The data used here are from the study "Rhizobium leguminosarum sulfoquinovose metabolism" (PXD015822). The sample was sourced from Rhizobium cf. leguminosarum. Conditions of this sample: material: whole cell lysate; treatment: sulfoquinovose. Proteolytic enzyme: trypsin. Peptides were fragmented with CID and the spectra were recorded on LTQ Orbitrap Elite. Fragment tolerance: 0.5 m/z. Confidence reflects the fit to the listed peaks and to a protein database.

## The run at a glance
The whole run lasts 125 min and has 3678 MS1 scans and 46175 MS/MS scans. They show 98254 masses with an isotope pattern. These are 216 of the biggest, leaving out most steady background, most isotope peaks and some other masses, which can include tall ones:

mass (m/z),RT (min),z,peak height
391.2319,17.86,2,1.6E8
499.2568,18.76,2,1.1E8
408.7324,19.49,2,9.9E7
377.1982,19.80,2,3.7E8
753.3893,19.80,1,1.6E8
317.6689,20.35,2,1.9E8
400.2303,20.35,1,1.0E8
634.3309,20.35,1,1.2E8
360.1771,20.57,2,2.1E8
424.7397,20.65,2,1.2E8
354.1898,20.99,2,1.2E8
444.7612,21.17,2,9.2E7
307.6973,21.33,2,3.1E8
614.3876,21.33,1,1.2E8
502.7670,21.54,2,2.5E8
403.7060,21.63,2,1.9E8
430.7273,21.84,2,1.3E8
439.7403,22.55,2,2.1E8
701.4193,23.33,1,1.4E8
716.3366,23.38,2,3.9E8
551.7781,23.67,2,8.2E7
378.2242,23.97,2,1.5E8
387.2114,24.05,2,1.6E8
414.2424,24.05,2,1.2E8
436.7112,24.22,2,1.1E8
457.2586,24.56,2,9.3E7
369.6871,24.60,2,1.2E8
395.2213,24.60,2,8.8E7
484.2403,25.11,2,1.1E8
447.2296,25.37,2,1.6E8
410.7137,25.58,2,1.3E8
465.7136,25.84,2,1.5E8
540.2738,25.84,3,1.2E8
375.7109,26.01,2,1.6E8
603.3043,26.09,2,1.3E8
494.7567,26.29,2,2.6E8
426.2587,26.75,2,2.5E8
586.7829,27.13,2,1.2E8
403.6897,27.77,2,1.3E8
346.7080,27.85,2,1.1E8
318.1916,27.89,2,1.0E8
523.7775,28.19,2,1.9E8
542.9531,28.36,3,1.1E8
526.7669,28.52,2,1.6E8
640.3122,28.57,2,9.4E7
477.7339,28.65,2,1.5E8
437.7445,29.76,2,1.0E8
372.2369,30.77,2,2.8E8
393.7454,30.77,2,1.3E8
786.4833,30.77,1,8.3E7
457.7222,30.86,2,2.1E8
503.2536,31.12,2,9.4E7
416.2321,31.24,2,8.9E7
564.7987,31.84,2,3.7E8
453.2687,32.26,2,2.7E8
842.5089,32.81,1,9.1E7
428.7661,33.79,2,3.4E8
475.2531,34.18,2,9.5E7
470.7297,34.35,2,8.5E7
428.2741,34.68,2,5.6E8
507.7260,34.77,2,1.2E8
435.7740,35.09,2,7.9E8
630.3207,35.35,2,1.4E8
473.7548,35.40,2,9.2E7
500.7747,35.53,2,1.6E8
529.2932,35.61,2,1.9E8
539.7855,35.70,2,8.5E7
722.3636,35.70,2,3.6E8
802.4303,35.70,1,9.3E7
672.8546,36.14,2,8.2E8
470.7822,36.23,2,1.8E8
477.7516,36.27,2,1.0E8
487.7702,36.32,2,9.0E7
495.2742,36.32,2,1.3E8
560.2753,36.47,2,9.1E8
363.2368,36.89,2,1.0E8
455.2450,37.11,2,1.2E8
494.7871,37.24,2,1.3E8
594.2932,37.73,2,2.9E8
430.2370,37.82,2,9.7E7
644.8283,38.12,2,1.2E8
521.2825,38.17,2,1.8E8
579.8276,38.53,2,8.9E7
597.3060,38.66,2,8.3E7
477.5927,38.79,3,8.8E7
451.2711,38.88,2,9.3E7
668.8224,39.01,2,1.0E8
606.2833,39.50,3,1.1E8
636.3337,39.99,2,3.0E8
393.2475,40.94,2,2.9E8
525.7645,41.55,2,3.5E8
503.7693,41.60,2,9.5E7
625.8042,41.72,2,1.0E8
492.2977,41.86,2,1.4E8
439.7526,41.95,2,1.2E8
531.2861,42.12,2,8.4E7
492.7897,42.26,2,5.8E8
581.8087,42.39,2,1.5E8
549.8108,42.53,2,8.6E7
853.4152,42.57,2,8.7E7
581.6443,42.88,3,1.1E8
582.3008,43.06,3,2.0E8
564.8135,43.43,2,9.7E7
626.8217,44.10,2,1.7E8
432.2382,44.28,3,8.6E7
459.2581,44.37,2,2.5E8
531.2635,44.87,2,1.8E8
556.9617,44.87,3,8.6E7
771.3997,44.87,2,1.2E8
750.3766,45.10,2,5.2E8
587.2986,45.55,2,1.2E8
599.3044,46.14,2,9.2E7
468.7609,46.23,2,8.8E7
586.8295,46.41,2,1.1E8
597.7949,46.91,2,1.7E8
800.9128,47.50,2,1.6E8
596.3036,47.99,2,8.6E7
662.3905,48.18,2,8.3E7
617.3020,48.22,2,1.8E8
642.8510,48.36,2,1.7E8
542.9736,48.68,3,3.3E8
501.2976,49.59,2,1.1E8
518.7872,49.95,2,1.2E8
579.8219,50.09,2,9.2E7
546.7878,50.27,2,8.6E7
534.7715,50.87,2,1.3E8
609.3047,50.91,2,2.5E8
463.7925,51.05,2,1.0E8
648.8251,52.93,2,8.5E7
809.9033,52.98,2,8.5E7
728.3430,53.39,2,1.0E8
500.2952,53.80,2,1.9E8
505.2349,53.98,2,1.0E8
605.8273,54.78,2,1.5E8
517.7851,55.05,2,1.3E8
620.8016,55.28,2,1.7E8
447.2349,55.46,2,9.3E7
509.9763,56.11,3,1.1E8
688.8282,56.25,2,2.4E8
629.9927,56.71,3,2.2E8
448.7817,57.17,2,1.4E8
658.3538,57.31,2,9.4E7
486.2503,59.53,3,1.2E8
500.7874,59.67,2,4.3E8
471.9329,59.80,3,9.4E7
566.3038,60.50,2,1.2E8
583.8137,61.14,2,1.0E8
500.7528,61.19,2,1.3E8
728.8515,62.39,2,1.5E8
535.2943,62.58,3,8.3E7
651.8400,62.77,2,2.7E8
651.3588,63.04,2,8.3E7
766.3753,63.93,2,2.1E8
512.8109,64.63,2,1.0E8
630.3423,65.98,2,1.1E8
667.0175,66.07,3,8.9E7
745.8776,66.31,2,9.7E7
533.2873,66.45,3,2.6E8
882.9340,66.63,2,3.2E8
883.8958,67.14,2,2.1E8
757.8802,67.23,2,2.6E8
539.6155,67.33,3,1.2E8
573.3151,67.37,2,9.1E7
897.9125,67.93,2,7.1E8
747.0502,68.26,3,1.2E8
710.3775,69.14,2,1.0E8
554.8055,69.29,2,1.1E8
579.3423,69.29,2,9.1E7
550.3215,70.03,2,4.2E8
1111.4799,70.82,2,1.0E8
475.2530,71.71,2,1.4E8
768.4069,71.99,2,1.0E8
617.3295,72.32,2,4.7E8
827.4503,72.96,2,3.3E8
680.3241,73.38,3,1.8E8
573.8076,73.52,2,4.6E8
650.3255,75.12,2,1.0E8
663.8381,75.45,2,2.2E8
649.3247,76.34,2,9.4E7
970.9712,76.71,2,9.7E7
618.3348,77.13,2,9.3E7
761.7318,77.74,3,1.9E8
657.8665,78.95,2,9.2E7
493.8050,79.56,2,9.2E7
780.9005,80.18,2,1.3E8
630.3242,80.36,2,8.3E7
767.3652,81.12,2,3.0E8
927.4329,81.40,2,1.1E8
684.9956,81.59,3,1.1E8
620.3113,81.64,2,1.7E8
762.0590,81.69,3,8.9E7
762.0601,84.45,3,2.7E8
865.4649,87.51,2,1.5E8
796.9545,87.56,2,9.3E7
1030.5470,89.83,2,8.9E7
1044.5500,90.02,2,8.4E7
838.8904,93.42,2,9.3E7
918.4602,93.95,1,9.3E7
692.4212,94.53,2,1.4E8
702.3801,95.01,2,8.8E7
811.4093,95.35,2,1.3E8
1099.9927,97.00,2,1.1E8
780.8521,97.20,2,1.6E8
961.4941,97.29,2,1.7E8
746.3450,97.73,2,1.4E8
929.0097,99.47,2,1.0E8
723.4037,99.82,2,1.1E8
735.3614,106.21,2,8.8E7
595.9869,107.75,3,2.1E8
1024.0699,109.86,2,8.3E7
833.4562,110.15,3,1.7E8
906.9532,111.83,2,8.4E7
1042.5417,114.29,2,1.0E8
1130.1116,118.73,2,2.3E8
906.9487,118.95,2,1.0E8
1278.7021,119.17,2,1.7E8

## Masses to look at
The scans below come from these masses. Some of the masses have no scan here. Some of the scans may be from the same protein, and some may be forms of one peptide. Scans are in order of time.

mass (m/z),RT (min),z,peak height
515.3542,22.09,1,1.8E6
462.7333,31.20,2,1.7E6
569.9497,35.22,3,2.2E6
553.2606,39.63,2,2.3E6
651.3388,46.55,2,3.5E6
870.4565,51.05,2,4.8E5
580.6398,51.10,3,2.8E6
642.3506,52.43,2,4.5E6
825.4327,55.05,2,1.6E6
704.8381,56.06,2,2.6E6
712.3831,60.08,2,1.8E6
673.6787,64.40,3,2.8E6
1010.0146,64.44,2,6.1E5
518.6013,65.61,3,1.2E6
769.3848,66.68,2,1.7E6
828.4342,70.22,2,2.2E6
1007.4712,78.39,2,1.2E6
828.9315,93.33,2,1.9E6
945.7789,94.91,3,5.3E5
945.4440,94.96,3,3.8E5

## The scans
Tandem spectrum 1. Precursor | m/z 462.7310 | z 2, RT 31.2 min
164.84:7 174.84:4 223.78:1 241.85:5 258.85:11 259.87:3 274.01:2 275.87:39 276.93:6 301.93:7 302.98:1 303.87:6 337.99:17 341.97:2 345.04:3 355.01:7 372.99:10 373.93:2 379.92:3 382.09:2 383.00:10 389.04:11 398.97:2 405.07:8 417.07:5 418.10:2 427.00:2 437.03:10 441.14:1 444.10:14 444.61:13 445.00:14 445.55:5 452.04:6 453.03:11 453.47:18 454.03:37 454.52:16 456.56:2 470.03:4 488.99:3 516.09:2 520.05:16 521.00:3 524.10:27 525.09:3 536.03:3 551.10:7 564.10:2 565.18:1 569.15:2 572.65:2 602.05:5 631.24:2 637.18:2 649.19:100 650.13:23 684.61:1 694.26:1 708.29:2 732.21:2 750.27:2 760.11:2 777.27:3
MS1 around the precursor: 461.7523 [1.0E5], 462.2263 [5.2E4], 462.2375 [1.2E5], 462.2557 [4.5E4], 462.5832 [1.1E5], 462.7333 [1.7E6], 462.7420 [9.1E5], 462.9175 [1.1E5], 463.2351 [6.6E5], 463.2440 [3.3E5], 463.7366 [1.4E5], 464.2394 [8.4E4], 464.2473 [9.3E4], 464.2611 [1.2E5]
Marked peaks: 174.84 = y(1) +R; 389.04 = y(3) +IT; 520.05 = y(4) +M; 649.19 = y(5) +E; 777.27 = y(6) +Q; 405.07 = b(3) +FQE; 536.03 = b(4) +M; 760.11 = y(6)-NH3; 732.21 = b(6)-H2O; 258.85 = b(2)-NH3 or y(2)-NH3; 275.87 = b(2) or y(2); 454.03 = precursor-H2O^2; 521.00 = y(4) M+1; 650.13 = y(5) M+1
Rank 1: FQEMITR 0.55

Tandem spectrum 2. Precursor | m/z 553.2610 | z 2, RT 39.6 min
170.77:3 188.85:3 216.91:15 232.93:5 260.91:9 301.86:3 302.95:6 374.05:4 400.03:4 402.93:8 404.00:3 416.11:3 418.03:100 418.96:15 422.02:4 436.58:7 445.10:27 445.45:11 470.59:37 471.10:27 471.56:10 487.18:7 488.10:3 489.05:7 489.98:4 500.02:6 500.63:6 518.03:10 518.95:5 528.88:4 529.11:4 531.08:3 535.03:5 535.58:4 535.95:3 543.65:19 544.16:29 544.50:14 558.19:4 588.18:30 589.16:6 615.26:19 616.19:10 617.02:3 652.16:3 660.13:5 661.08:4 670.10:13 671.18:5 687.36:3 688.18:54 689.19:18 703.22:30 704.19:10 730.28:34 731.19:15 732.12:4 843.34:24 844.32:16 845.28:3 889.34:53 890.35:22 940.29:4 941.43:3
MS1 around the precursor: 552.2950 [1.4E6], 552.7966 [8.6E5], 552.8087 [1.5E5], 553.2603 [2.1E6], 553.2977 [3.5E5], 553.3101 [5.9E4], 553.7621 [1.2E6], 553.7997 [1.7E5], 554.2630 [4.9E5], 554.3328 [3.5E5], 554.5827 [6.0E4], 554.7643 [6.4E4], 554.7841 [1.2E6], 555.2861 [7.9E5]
Marked peaks: 418.03 = y(4); 531.08 = y(5) +I; 588.18 = y(6) +G; 703.22 = y(7) +D; 889.34 = y(8) +W; 445.10 = y(8)^2; 216.91 = b(2) +TD; 402.93 = b(3) +W; 518.03 = b(4) +D; 688.18 = b(6) +GI; 302.95 = y(3)-H2O; 400.03 = y(4)-H2O; 500.02 = b(4)-H2O; 670.10 = b(6)-H2O; 660.13 = a(6); 544.16 = precursor-H2O^2; 404.00 = b(3) M+1; 418.96 = y(4) M+1; 589.16 = y(6) M+1; 671.18 = b(6)-H2O M+1; 689.19 = b(6) M+1; 704.19 = y(7) M+1; 890.35 = y(8) M+1
Rank 1: TDWDGIPSSK 0.99

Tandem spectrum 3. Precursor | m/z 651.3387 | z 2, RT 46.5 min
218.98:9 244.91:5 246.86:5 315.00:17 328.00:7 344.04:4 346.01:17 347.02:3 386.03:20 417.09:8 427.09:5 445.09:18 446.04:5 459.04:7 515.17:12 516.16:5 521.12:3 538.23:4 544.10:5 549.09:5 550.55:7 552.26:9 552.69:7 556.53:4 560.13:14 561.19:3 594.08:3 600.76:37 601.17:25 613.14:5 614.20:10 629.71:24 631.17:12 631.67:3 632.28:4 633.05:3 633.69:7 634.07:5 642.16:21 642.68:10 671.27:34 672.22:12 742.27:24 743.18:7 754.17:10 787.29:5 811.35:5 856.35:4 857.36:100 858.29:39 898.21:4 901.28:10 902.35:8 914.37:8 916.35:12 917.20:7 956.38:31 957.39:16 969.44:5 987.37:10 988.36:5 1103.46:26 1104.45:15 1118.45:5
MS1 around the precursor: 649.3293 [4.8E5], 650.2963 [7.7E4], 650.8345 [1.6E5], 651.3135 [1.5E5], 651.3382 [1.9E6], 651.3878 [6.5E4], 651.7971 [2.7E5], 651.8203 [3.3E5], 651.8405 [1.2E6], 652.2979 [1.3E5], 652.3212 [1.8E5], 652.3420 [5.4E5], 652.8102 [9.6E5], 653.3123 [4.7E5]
Marked peaks: 315.00 = y(3) +PAK; 386.03 = y(4) +A; 515.17 = y(5) +E; 614.20 = y(6) +V; 671.27 = y(7) +G; 742.27 = y(8) +A; 857.36 = y(9) +D; 956.38 = y(10) +V; 1103.46 = y(11) +F; 552.26 = y(11)^2; 600.76 = y(12)^2 +P; 346.01 = b(3) +TPF; 445.09 = b(4) +V; 560.13 = b(5) +D; 631.17 = b(6) +A; 787.29 = b(8) +GV; 916.35 = b(9) +E; 987.37 = b(10) +A; 328.00 = b(3)-H2O; 427.09 = b(4)-H2O; 613.14 = b(6)-H2O; 898.21 = b(9)-H2O; 969.44 = b(10)-H2O; 417.09 = a(4); 642.16 = precursor-H2O^2; 446.04 = b(4) M+1; 516.16 = y(5) M+1; 561.19 = b(5) M+1; 672.22 = y(7) M+1; 743.18 = y(8) M+1; 858.29 = y(9) M+1; 917.20 = b(9) M+1; 957.39 = y(10) M+1; 988.36 = b(10) M+1; 1104.45 = y(11) M+1
Rank 1: TPFVDAGVEAPAK 0.99

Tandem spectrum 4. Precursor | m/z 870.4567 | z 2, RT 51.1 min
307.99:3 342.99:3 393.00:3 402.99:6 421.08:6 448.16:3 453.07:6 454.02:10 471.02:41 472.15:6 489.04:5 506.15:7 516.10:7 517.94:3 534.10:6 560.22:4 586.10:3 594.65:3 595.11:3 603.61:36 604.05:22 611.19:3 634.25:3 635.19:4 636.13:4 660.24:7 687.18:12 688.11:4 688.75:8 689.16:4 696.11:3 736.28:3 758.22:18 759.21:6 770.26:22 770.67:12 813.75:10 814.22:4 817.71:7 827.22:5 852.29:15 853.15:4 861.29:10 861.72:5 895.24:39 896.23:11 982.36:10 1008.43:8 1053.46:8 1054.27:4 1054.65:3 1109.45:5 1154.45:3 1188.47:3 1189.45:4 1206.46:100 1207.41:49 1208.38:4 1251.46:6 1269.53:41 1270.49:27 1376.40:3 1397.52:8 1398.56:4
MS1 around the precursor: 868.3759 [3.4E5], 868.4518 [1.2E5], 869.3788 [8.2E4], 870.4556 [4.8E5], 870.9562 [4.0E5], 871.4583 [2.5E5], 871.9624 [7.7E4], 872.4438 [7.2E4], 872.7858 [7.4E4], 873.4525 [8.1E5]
Marked peaks: 342.99 = y(3) +PAR; 471.02 = y(4) +Q; 586.10 = y(5) +D; 687.18 = y(6) +T; 758.22 = y(7) +A; 895.24 = y(8) +H; 448.16 = y(8)^2; 1008.43 = y(9) +I; 1109.45 = y(10) +T; 1206.46 = y(11) +P; 603.61 = y(11)^2; 660.24 = y(12)^2 +L; 688.75 = y(13)^2 +G; 770.26 = y(14)^2 +Y; 813.75 = y(15)^2 +S; 421.08 = b(4); 534.10 = b(5) +L; 982.36 = b(9); 1053.46 = b(10) +A; 1154.45 = b(11) +T; 1269.53 = b(12) +D; 1397.52 = b(13) +Q; 453.07 = y(4)-H2O; 454.02 = y(4)-NH3; 1188.47 = y(11)-H2O; 1189.45 = y(11)-NH3; 402.99 = b(4)-H2O; 516.10 = b(5)-H2O; 827.22 = b(8)-H2O; 1251.46 = b(12)-H2O; 393.00 = a(4); 506.15 = a(5); 861.29 = precursor-H2O^2; 472.15 = y(4) M+1; 688.11 = y(6) M+1; 759.21 = y(7) M+1; 896.23 = y(8) M+1; 1054.27 = b(10) M+1; 1207.41 = y(11) M+1; 1270.49 = b(12) M+1; 1398.56 = b(13) M+1
Rank 1: LSYGLPTIHATDQPAR 0.99

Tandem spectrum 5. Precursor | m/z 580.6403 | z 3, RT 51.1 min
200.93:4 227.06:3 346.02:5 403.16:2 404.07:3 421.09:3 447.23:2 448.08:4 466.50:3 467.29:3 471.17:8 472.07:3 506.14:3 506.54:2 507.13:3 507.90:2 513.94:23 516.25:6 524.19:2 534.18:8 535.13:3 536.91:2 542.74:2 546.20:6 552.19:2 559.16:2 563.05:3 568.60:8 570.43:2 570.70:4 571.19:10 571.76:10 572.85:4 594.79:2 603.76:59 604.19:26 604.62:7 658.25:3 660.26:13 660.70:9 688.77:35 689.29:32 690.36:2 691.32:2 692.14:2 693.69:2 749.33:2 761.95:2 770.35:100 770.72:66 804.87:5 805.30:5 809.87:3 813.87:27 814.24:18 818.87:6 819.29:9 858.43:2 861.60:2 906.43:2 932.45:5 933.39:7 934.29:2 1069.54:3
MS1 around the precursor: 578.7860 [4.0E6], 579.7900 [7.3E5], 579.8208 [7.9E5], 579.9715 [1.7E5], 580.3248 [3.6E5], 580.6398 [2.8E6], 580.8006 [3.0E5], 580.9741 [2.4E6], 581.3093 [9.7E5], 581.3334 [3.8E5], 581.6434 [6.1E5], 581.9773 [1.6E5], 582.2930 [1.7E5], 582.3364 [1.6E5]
The same neutral mass as scan 4, at another charge and at about the same time. Recurring here: that scan's b(4), b(5), y(4), y(11)^2, y(12)^2, y(13)^2, y(14)^2 and y(15)^2.
Marked peaks: 471.17 = y(4); 603.76 = y(11)^2; 660.26 = y(12)^2 +L; 688.77 = y(13)^2 +G; 770.35 = y(14)^2 +Y; 513.94 = y(14)^3; 813.87 = y(15)^2 +S; 421.09 = b(4); 534.18 = b(5) +L; 516.25 = b(5)-H2O; 472.07 = y(4) M+1; 535.13 = b(5) M+1
Rank 1: LSYGLPTIHATDQPAR 0.90

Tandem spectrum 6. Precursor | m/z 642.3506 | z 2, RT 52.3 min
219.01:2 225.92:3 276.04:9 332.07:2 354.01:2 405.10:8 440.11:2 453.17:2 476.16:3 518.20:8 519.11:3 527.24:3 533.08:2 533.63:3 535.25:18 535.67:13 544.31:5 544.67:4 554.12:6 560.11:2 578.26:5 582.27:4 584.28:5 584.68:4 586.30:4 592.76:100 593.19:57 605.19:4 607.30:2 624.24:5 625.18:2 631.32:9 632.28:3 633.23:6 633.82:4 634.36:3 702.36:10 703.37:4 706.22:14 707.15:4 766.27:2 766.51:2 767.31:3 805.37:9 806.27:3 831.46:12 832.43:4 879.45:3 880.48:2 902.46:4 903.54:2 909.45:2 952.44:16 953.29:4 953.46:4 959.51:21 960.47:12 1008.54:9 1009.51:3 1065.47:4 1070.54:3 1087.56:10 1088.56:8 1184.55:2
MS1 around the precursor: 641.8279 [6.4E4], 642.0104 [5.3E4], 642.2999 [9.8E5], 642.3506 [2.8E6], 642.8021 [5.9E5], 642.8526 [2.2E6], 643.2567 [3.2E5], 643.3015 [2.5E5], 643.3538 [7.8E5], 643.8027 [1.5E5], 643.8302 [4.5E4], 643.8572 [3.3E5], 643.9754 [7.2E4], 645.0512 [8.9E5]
Marked peaks: 276.04 = y(2) +TR; 405.10 = y(3) +E; 518.20 = y(4) +L; 631.32 = y(5) +L; 702.36 = y(6) +A; 831.46 = y(7) +E; 902.46 = y(8) +A; 959.51 = y(9) +G; 1087.56 = y(10) +Q; 544.31 = y(10)^2; 1184.55 = y(11) +P; 592.76 = y(11)^2; 453.17 = b(5); 582.27 = b(6) +E; 766.51 = b(8) +AL; 879.45 = b(9) +L; 1008.54 = b(10) +E; 1070.54 = y(10)-NH3; 535.25 = y(10)-H2O^2; 519.11 = y(4) M+1; 632.28 = y(5) M+1; 703.37 = y(6) M+1; 832.43 = y(7) M+1; 880.48 = b(9) M+1; 903.54 = y(8) M+1; 960.47 = y(9) M+1; 1009.51 = b(10) M+1; 1088.56 = y(10) M+1
Rank 1: VPQGAEALLETR 0.99

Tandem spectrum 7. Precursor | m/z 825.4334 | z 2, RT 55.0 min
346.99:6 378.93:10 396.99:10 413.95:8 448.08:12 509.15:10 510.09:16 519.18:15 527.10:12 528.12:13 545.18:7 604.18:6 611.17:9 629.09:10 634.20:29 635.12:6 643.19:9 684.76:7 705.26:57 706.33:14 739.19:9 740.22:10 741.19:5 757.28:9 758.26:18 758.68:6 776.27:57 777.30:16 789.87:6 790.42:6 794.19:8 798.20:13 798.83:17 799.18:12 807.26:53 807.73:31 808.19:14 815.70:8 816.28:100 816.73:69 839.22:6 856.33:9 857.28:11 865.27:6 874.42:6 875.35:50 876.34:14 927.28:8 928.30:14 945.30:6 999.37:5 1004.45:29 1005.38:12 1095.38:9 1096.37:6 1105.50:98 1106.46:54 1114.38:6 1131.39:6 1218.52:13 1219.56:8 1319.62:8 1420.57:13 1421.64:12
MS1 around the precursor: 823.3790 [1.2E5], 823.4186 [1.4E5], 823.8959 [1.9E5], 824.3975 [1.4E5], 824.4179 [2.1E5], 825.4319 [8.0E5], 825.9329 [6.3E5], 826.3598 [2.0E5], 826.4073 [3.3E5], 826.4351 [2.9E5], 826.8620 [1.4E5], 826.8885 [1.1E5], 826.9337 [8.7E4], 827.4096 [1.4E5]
Marked peaks: 346.99 = y(3) +TVK; 448.08 = y(4) +T; 519.18 = y(5) +A; 634.20 = y(6) +D; 705.26 = y(7) +A; 776.27 = y(8) +A; 875.35 = y(9) +V; 1004.45 = y(10) +E; 1105.50 = y(11) +T; 1218.52 = y(12) +I; 1319.62 = y(13) +T; 1420.57 = y(14) +T; 545.18 = b(5); 874.42 = b(8) +TEV; 945.30 = b(9) +A; 1131.39 = b(11) +AD; 413.95 = b(4)-H2O; 527.10 = b(5)-H2O; 528.12 = b(5)-NH3; 757.28 = b(7)-H2O; 758.26 = b(7)-NH3; 856.33 = b(8)-H2O; 857.28 = b(8)-NH3; 927.28 = b(9)-H2O; 928.30 = b(9)-NH3; 999.37 = b(10)-NH3; 1114.38 = b(11)-NH3; 816.28 = precursor-H2O^2; 635.12 = y(6) M+1; 706.33 = y(7) M+1; 777.30 = y(8) M+1; 876.34 = y(9) M+1; 1005.38 = y(10) M+1; 1106.46 = y(11) M+1; 1219.56 = y(12) M+1; 1421.64 = y(14) M+1
Rank 1: QTTTITEVAADATTVK 0.99

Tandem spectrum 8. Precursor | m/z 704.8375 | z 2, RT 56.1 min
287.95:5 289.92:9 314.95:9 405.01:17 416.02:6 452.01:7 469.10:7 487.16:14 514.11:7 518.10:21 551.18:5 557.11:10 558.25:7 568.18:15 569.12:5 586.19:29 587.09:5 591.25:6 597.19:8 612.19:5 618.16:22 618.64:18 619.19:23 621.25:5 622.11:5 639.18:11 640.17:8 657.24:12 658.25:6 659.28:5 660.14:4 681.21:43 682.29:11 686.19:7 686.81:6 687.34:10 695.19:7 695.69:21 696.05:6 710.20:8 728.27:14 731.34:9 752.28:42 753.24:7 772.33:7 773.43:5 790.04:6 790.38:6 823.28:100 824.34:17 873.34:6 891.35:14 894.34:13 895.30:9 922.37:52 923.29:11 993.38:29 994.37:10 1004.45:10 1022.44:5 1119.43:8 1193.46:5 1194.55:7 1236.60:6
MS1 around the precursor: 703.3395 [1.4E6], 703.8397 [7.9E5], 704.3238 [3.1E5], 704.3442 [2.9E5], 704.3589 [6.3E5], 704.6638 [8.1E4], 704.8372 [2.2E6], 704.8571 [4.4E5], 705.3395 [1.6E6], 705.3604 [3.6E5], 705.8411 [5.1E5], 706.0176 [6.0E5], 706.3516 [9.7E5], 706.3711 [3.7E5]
Marked peaks: 289.92 = y(2) +DR; 405.01 = y(3) +D; 518.10 = y(4) +L; 681.21 = y(5) +Y; 752.28 = y(6) +A; 823.28 = y(7) +A; 922.37 = y(8) +V; 993.38 = y(9) +A; 1236.60 = y(11) +DQ; 619.19 = y(11)^2; 287.95 = b(3) +TAD; 416.02 = b(4) +Q; 487.16 = b(5) +A; 586.19 = b(6) +V; 657.24 = b(7) +A; 728.27 = b(8) +A; 891.35 = b(9) +Y; 1004.45 = b(10) +L; 1119.43 = b(11) +D; 469.10 = b(5)-H2O; 568.18 = b(6)-H2O; 639.18 = b(7)-H2O; 710.20 = b(8)-H2O; 873.34 = b(9)-H2O; 695.69 = precursor-H2O^2; 587.09 = b(6) M+1; 658.25 = b(7) M+1; 682.29 = y(5) M+1; 753.24 = y(6) M+1; 824.34 = y(7) M+1; 923.29 = y(8) M+1; 994.37 = y(9) M+1
Rank 1: TADQAVAAYLDDR 0.99

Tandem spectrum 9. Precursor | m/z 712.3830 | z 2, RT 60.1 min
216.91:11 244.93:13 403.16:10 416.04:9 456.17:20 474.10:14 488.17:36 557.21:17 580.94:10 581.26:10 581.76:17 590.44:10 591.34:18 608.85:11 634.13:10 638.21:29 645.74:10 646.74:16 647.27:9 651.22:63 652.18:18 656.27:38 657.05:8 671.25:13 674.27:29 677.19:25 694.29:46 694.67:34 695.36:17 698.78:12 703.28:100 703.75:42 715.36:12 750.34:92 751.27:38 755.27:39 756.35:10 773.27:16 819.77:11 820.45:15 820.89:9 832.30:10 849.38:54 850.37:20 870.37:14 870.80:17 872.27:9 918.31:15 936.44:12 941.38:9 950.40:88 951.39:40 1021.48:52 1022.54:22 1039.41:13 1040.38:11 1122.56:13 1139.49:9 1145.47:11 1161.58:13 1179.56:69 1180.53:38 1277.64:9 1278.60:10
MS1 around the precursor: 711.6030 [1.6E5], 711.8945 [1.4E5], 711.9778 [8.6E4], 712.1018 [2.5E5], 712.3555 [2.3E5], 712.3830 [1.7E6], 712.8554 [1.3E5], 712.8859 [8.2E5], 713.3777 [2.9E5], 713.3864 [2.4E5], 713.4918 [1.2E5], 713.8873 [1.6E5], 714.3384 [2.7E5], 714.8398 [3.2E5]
Marked peaks: 488.17 = y(4); 651.22 = y(5) +Y; 750.34 = y(6) +V; 849.38 = y(7) +V; 950.40 = y(8) +T; 1021.48 = y(9) +A; 1122.56 = y(10) +T; 1179.56 = y(11) +G; 590.44 = y(11)^2; 646.74 = y(12)^2 +L; 244.93 = b(2) +ML; 403.16 = b(4) +GT; 474.10 = b(5) +A; 674.27 = b(7) +TV; 773.27 = b(8) +V; 936.44 = b(9) +Y; 1277.64 = b(12) +NLN; 1161.58 = y(11)-H2O; 456.17 = b(5)-H2O; 557.21 = b(6)-H2O; 656.27 = b(7)-H2O; 755.27 = b(8)-H2O; 918.31 = b(9)-H2O; 1145.47 = b(11)-H2O; 703.28 = precursor-H2O^2; 652.18 = y(5) M+1; 751.27 = y(6) M+1; 756.35 = b(8)-H2O M+1; 850.37 = y(7) M+1; 951.39 = y(8) M+1; 1022.54 = y(9) M+1; 1180.53 = y(11) M+1
Rank 1: MLGTATVVYNLNK 0.99

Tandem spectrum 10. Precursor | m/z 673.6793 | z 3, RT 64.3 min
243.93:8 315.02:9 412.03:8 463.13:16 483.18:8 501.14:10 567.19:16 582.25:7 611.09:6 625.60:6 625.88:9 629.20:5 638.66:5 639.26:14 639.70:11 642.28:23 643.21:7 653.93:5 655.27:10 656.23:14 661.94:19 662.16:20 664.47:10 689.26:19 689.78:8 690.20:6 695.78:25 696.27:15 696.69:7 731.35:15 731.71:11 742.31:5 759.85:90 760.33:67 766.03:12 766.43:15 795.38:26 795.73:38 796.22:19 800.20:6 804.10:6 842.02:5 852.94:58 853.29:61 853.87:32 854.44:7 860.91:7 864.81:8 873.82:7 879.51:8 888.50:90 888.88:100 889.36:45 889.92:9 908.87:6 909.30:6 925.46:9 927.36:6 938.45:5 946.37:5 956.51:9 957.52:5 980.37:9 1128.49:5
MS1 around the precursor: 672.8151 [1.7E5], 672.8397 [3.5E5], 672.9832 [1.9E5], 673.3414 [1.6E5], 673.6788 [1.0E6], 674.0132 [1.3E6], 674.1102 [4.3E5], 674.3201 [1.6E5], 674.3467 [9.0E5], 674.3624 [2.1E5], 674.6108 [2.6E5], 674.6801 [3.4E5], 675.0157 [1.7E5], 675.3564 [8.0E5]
Marked peaks: 642.28 = y(6); 639.26 = y(13)^2; 695.78 = y(14)^2 +L; 731.35 = y(15)^2 +A; 759.85 = y(16)^2 +G; 795.73 = y(17)^2 +A; 853.29 = y(18)^2 +D; 888.88 = y(19)^2 +A; 625.88 = y(20)^3 +V; 243.93 = b(3) +SGV; 315.02 = b(4) +A; 501.14 = b(6) +DA; 629.20 = b(8) +GA; 742.31 = b(9) +L; 956.51 = b(11) +DV; 653.93 = b(15)^2; 689.26 = b(16)^2 +A; 766.43 = y(8)-H2O; 879.51 = y(19)-H2O^2; 483.18 = b(6)-H2O; 643.21 = y(6) M+1; 957.52 = b(11) M+1
Rank 1: SGVADAGALDVAAHAAPLAADR 0.99

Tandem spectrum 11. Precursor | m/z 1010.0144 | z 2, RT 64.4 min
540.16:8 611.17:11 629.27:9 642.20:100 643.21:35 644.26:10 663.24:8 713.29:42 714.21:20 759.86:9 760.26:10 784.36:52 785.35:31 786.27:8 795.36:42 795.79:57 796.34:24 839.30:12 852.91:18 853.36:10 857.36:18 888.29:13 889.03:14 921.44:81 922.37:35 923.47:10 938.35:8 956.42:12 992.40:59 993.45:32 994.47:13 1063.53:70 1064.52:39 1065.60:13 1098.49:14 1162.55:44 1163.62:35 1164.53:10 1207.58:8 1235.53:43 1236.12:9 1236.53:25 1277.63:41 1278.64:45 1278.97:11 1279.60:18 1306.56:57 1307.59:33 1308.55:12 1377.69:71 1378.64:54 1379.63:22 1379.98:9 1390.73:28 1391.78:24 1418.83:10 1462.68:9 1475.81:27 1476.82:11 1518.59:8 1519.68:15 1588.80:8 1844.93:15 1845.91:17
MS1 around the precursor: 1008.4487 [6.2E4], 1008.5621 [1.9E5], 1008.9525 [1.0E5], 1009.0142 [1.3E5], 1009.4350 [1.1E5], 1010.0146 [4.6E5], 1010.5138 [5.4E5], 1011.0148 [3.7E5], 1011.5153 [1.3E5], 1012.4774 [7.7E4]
The same neutral mass as scan 10, in a different charge state and at about the same time. Shared peaks include scan 10's b(8), b(11), y(6), y(16)^2, y(17)^2 and y(18)^2.
Marked peaks: 642.20 = y(6); 713.29 = y(7) +A; 784.36 = y(8) +A; 921.44 = y(9) +H; 992.40 = y(10) +A; 1063.53 = y(11) +A; 1162.55 = y(12) +V; 1277.63 = y(13) +D; 1390.73 = y(14) +L; 759.86 = y(16)^2 +GA; 795.79 = y(17)^2 +A; 852.91 = y(18)^2 +D; 629.27 = b(8); 857.36 = b(10) +LD; 956.42 = b(11) +V; 1098.49 = b(13) +AA; 1235.53 = b(14) +H; 1306.56 = b(15) +A; 1377.69 = b(16) +A; 1844.93 = b(21); 540.16 = b(7)-H2O; 611.17 = b(8)-H2O; 839.30 = b(10)-H2O; 938.35 = b(11)-H2O; 1207.58 = a(14); 643.21 = y(6) M+1; 714.21 = y(7) M+1; 785.35 = y(8) M+1; 922.37 = y(9) M+1; 993.45 = y(10) M+1; 1064.52 = y(11) M+1; 1163.62 = y(12) M+1; 1307.59 = b(15) M+1; 1378.64 = b(16) M+1; 1391.78 = y(14) M+1; 1845.91 = b(21) M+1
Rank 1: SGVADAGALDVAAHAAPLAADR 0.99

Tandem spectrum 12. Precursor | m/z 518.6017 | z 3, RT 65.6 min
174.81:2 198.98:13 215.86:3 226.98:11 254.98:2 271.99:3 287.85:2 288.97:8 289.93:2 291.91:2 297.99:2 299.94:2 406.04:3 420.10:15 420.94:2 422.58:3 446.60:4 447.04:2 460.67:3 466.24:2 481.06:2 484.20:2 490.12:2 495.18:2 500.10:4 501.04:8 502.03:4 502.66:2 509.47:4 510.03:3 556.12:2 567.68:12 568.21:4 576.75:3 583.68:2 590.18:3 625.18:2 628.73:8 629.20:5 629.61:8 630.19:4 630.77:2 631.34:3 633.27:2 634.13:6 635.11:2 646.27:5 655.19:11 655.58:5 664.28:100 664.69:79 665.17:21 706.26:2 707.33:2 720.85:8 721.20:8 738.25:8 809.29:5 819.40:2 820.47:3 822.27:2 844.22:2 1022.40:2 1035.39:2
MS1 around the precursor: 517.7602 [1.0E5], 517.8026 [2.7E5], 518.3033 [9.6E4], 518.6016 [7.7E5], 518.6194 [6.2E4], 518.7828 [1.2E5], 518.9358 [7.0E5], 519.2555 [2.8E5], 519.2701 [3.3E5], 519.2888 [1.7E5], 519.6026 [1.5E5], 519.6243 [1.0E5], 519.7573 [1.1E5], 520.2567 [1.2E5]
Marked peaks: 288.97 = y(3) +GGR; 420.10 = y(4) +M; 634.13 = y(6) +DV; 422.58 = y(8)^2 +PL; 628.73 = y(12)^2; 664.28 = y(13)^2 +A; 720.85 = y(14)^2 +L; 226.98 = b(2) +IL; 460.67 = b(9)^2; 1035.39 = b(10) +D; 567.68 = b(11)^2 +V; 633.27 = b(12)^2 +M; 271.99 = y(3)-NH3; 655.19 = y(13)-H2O^2; 198.98 = a(2); 420.94 = y(4) M+1; 635.11 = y(6) M+1
Rank 1: ILAGMHSPLDVMGGR 0.99

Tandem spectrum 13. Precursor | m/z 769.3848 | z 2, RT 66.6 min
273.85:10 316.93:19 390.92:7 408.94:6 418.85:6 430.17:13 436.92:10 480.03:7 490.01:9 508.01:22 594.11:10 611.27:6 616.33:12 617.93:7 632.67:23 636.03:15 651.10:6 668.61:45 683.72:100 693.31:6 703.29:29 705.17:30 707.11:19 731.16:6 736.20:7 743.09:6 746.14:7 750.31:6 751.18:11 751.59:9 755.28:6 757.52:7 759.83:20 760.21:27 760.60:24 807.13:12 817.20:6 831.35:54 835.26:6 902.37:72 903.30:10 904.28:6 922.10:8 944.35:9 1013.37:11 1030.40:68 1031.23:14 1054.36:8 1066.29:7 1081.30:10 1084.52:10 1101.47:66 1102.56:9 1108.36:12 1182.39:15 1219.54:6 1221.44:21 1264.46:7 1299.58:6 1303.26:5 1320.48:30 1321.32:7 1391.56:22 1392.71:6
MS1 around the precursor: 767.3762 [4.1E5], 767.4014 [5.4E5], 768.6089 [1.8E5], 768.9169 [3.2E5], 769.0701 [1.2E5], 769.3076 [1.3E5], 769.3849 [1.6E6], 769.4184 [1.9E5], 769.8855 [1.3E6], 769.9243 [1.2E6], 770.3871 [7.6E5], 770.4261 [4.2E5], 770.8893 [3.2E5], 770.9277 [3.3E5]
Marked peaks: 430.17 = y(4); 616.33 = y(5) +W; 703.29 = y(6) +S; 831.35 = y(7) +Q; 902.37 = y(8) +A; 1030.40 = y(9) +Q; 1101.47 = y(10) +A; 1264.46 = y(11) +Y; 632.67 = y(11)^2; 668.61 = y(12)^2 +A; 273.85 = b(3) +SDA; 436.92 = b(4) +Y; 508.01 = b(5) +A; 636.03 = b(6) +Q; 707.11 = b(7) +A; 835.26 = b(8) +Q; 1108.36 = b(10) +SW; 1221.44 = b(11) +L; 1320.48 = b(12) +V; 1391.56 = b(13) +A; 1013.37 = y(9)-NH3; 1084.52 = y(10)-NH3; 490.01 = b(5)-H2O; 817.20 = b(8)-H2O; 480.03 = a(5); 760.21 = precursor-H2O^2; 903.30 = y(8) M+1; 1031.23 = y(9) M+1; 1102.56 = y(10) M+1; 1321.32 = b(12) M+1; 1392.71 = b(13) M+1
Rank 1: SDAYAQAQSWLVAK 0.99

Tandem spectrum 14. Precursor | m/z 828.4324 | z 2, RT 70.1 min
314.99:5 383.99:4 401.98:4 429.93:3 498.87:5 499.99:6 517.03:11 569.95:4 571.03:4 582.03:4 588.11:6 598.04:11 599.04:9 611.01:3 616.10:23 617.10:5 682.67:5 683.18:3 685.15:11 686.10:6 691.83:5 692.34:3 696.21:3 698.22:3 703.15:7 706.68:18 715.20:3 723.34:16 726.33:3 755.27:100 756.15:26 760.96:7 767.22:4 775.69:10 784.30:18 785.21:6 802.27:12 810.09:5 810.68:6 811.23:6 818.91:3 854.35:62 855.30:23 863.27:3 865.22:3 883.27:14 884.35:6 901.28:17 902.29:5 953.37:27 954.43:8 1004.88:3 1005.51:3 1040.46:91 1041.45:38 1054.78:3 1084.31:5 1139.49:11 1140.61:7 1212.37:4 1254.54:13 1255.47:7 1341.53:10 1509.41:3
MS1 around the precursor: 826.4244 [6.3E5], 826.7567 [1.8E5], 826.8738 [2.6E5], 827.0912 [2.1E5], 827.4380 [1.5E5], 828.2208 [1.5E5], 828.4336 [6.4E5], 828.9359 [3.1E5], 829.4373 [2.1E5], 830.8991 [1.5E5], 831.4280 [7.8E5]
Marked peaks: 314.99 = y(3) +PAK; 755.27 = y(7); 854.35 = y(8) +V; 953.37 = y(9) +V; 1040.46 = y(10) +S; 1139.49 = y(11) +V; 1254.54 = y(12) +D; 691.83 = y(13)^2 +Q; 401.98 = b(3) +WSQ; 517.03 = b(4) +D; 616.10 = b(5) +V; 703.15 = b(6) +S; 802.27 = b(7) +V; 901.28 = b(8) +V; 1212.37 = b(11) +PTL; 1341.53 = b(12) +E; 383.99 = b(3)-H2O; 499.99 = b(4)-NH3; 598.04 = b(5)-H2O; 685.15 = b(6)-H2O; 784.30 = b(7)-H2O; 883.27 = b(8)-H2O; 588.11 = a(5); 617.10 = b(5) M+1; 756.15 = y(7) M+1; 855.30 = y(8) M+1; 902.29 = b(8) M+1; 954.43 = y(9) M+1; 1041.45 = y(10) M+1; 1140.61 = y(11) M+1; 1255.47 = y(12) M+1
Rank 1: WSQDVSVVPTLEPAK 0.99

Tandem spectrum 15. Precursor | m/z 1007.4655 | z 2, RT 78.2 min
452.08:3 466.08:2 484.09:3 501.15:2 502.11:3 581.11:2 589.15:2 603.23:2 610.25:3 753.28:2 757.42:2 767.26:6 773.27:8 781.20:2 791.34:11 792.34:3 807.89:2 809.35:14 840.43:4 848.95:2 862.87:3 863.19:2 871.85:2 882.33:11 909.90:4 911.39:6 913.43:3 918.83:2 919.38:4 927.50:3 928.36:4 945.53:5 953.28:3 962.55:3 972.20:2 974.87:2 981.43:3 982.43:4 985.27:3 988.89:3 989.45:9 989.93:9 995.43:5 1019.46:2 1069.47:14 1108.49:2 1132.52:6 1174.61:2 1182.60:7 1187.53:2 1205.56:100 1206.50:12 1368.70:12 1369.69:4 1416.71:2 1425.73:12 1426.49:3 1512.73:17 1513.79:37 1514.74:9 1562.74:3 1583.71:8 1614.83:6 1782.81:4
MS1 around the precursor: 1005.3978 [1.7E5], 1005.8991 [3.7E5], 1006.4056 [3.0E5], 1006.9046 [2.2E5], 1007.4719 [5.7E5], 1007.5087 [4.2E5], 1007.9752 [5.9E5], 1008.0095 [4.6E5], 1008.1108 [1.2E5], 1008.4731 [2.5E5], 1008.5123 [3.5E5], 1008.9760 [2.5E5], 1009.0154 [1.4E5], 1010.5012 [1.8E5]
Marked peaks: 452.08 = y(4); 581.11 = y(5) +E; 767.26 = y(7) +DA; 882.33 = y(8) +D; 995.43 = y(9) +L; 1108.49 = y(10) +L; 1205.56 = y(11) +P; 603.23 = y(11)^2; 1368.70 = y(12) +Y; 1425.73 = y(13) +G; 1512.73 = y(14) +S; 1583.71 = y(15) +A; 848.95 = y(16)^2 +I; 913.43 = y(17)^2 +E; 502.11 = b(5); 589.15 = b(6) +S; 809.35 = b(8) +GY; 1019.46 = b(10) +PL; 1132.52 = b(11) +L; 1562.74 = b(15); 1782.81 = b(17) +GY; 1187.53 = y(11)-H2O; 791.34 = b(8)-H2O; 1206.50 = y(11) M+1; 1369.69 = y(12) M+1
Rank 1: STEIASGYPLLDDAEGYGR 0.90

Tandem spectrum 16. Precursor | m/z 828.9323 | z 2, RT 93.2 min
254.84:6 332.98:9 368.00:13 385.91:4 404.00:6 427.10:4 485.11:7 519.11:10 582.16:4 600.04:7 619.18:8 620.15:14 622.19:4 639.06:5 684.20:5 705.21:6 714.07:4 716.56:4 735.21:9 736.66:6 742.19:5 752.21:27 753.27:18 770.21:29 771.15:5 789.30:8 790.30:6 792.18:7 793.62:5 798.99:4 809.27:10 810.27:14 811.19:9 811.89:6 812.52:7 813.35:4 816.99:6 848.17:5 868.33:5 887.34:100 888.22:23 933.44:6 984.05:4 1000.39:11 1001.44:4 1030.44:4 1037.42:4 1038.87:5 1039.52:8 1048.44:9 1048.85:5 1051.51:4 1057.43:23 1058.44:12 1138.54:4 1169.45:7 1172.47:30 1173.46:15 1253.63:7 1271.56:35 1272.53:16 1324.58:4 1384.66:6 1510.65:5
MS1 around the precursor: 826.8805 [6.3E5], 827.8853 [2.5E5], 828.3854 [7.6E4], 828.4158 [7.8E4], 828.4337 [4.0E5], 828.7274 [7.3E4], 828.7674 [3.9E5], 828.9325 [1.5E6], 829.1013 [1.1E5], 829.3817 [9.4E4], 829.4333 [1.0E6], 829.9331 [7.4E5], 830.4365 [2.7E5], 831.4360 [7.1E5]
Marked peaks: 332.98 = y(2) +WK; 404.00 = y(3) +A; 519.11 = y(4) +D; 620.15 = y(5) +T; 887.34 = y(8) +GPL; 1000.39 = y(9) +L; 1057.43 = y(10) +G; 1172.47 = y(11) +D; 1271.56 = y(12) +V; 1384.66 = y(13) +I; 485.11 = b(5); 600.04 = b(6) +D; 770.21 = b(8) +GL; 1037.42 = b(11) +GPL; 1138.54 = b(12) +T; 1324.58 = b(14) +DA; 1510.65 = b(15) +W; 1039.52 = y(10)-H2O; 368.00 = b(4)-H2O; 582.16 = b(6)-H2O; 752.21 = b(8)-H2O; 809.27 = b(9)-H2O; 810.27 = b(9)-NH3; 771.15 = b(8) M+1; 811.19 = b(9)-NH3 M+1; 888.22 = y(8) M+1; 1001.44 = y(9) M+1; 1058.44 = y(10) M+1; 1173.46 = y(11) M+1; 1272.53 = y(12) M+1
Rank 1: NASIVDGLGPLTDAWK 0.99

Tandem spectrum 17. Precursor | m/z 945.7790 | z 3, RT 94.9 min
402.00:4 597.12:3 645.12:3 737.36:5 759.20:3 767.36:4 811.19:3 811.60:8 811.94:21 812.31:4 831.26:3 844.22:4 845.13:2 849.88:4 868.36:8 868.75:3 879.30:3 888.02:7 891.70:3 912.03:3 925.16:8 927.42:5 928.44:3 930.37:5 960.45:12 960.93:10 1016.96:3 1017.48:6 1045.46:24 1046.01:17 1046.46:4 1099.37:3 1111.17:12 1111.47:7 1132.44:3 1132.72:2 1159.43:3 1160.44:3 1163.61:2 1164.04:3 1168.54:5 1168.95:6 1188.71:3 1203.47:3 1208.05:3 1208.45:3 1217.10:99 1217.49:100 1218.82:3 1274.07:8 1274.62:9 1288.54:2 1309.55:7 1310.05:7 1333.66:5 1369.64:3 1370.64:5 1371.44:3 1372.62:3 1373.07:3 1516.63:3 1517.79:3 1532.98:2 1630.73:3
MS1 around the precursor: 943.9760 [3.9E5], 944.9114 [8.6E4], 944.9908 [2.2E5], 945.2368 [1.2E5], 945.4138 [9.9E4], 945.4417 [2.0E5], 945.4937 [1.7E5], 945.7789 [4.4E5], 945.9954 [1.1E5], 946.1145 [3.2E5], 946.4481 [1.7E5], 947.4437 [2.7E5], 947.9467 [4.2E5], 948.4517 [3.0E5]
Marked peaks: 960.45 = y(9); 1017.48 = y(10) +G; 737.36 = y(15)^2; 868.36 = y(17)^2 +DF; 925.16 = y(18)^2 +I; 960.93 = y(19)^2 +A; 1016.96 = y(20)^2 +L; 1045.46 = y(21)^2 +G; 1111.17 = y(22)^2 +M; 1168.54 = y(23)^2 +D; 1217.49 = y(24)^2 +P; 811.94 = y(24)^3; 1274.07 = y(25)^2 +N; 1309.55 = y(26)^2 +A; 1099.37 = b(11)
Rank 1: TDANPDMGLAIDFINAASGDGSTEPAKR as its M+1 isotope 0.98

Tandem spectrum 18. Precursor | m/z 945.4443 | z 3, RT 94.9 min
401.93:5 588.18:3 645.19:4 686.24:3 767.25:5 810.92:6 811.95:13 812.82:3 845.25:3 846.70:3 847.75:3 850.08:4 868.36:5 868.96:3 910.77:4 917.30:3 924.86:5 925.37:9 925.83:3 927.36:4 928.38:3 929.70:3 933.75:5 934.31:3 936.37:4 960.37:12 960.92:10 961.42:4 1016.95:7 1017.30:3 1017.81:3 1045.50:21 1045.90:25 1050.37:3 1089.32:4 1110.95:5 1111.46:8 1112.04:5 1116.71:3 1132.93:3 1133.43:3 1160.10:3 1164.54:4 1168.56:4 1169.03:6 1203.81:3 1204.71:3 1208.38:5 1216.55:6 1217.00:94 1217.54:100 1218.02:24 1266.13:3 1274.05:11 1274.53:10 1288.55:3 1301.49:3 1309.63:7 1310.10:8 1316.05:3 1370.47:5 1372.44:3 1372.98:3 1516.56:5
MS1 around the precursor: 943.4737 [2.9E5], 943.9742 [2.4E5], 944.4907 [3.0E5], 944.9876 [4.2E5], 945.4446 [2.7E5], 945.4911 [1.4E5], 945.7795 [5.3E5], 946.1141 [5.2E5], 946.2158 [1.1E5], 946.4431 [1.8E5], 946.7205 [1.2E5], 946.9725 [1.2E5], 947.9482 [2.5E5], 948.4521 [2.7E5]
Marked peaks: 845.25 = y(8); 960.37 = y(9) +D; 810.92 = y(16)^2; 868.36 = y(17)^2 +D; 925.37 = y(18)^2 +I; 960.92 = y(19)^2 +A; 1016.95 = y(20)^2 +L; 1045.90 = y(21)^2 +G; 1110.95 = y(22)^2 +M; 1168.56 = y(23)^2 +D; 1217.54 = y(24)^2 +P; 811.95 = y(24)^3; 1274.05 = y(25)^2 +N; 1310.10 = y(26)^2 +A
Rank 1: TDANPDMGLAIDFINAASGDGSTEPAKR 0.99

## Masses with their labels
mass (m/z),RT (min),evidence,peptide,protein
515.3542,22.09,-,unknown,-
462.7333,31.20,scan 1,FQEMITR (uncertain),"Phosphatase PAP2 family protein (A0A4Q8Y4K2), if the peptide is right"
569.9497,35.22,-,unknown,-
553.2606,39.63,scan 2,TDWDGIPSSK,a variant or close relative of Phosphatase PAP2 family protein (A0A4Q8Y4K2)
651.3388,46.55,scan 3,TPFVDAGVEAPAK,Phosphatase PAP2 family protein (A0A4Q8Y4K2)
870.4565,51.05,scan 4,LSYGLPTIHATDQPAR,Phosphatase PAP2 family protein (A0A4Q8Y4K2)
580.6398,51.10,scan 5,LSYGLPTIHATDQPAR,Phosphatase PAP2 family protein (A0A4Q8Y4K2)
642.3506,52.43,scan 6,VPQGAEALLETR,Phosphatase PAP2 family protein (A0A4Q8Y4K2)
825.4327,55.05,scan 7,QTTTITEVAADATTVK,Phosphatase PAP2 family protein (A0A4Q8Y4K2)
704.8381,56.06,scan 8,TADQAVAAYLDDR,Phosphatase PAP2 family protein (A0A4Q8Y4K2)
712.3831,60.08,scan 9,MLGTATVVYNLNK,Phosphatase PAP2 family protein (A0A4Q8Y4K2)
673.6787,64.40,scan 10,SGVADAGALDVAAHAAPLAADR,a variant or close relative of Phosphatase PAP2 family protein (A0A4Q8Y4K2)
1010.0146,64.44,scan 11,SGVADAGALDVAAHAAPLAADR,a variant or close relative of Phosphatase PAP2 family protein (A0A4Q8Y4K2)
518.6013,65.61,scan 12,ILAGMHSPLDVMGGR,Phosphatase PAP2 family protein (A0A4Q8Y4K2)
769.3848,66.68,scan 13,SDAYAQAQSWLVAK,Phosphatase PAP2 family protein (A0A4Q8Y4K2)
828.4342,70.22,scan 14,WSQDVSVVPTLEPAK,a variant or close relative of Phosphatase PAP2 family protein (A0A4Q8Y4K2)
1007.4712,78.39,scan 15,STEIASGYPLLDDAEGYGR,Phosphatase PAP2 family protein (A0A4Q8Y4K2)
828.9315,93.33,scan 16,NASIVDGLGPLTDAWK,Phosphatase PAP2 family protein (A0A4Q8Y4K2)
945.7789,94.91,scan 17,TDANPDMGLAIDFINAASGDGSTEPAKR as its M+1 isotope,Phosphatase PAP2 family protein (A0A4Q8Y4K2)
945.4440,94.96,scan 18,TDANPDMGLAIDFINAASGDGSTEPAKR,Phosphatase PAP2 family protein (A0A4Q8Y4K2)

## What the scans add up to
- Scans 2, 3, 4, 5, 6, 7, 8, 9, 10, 11, 12, 13, 14, 15, 16, 17 and 18: 14 peptides of Phosphatase PAP2 family protein (ELI03_17035, A0A4Q8Y4K2, Rhizobium leguminosarum) or of its close relatives. Scan 1 may belong here too.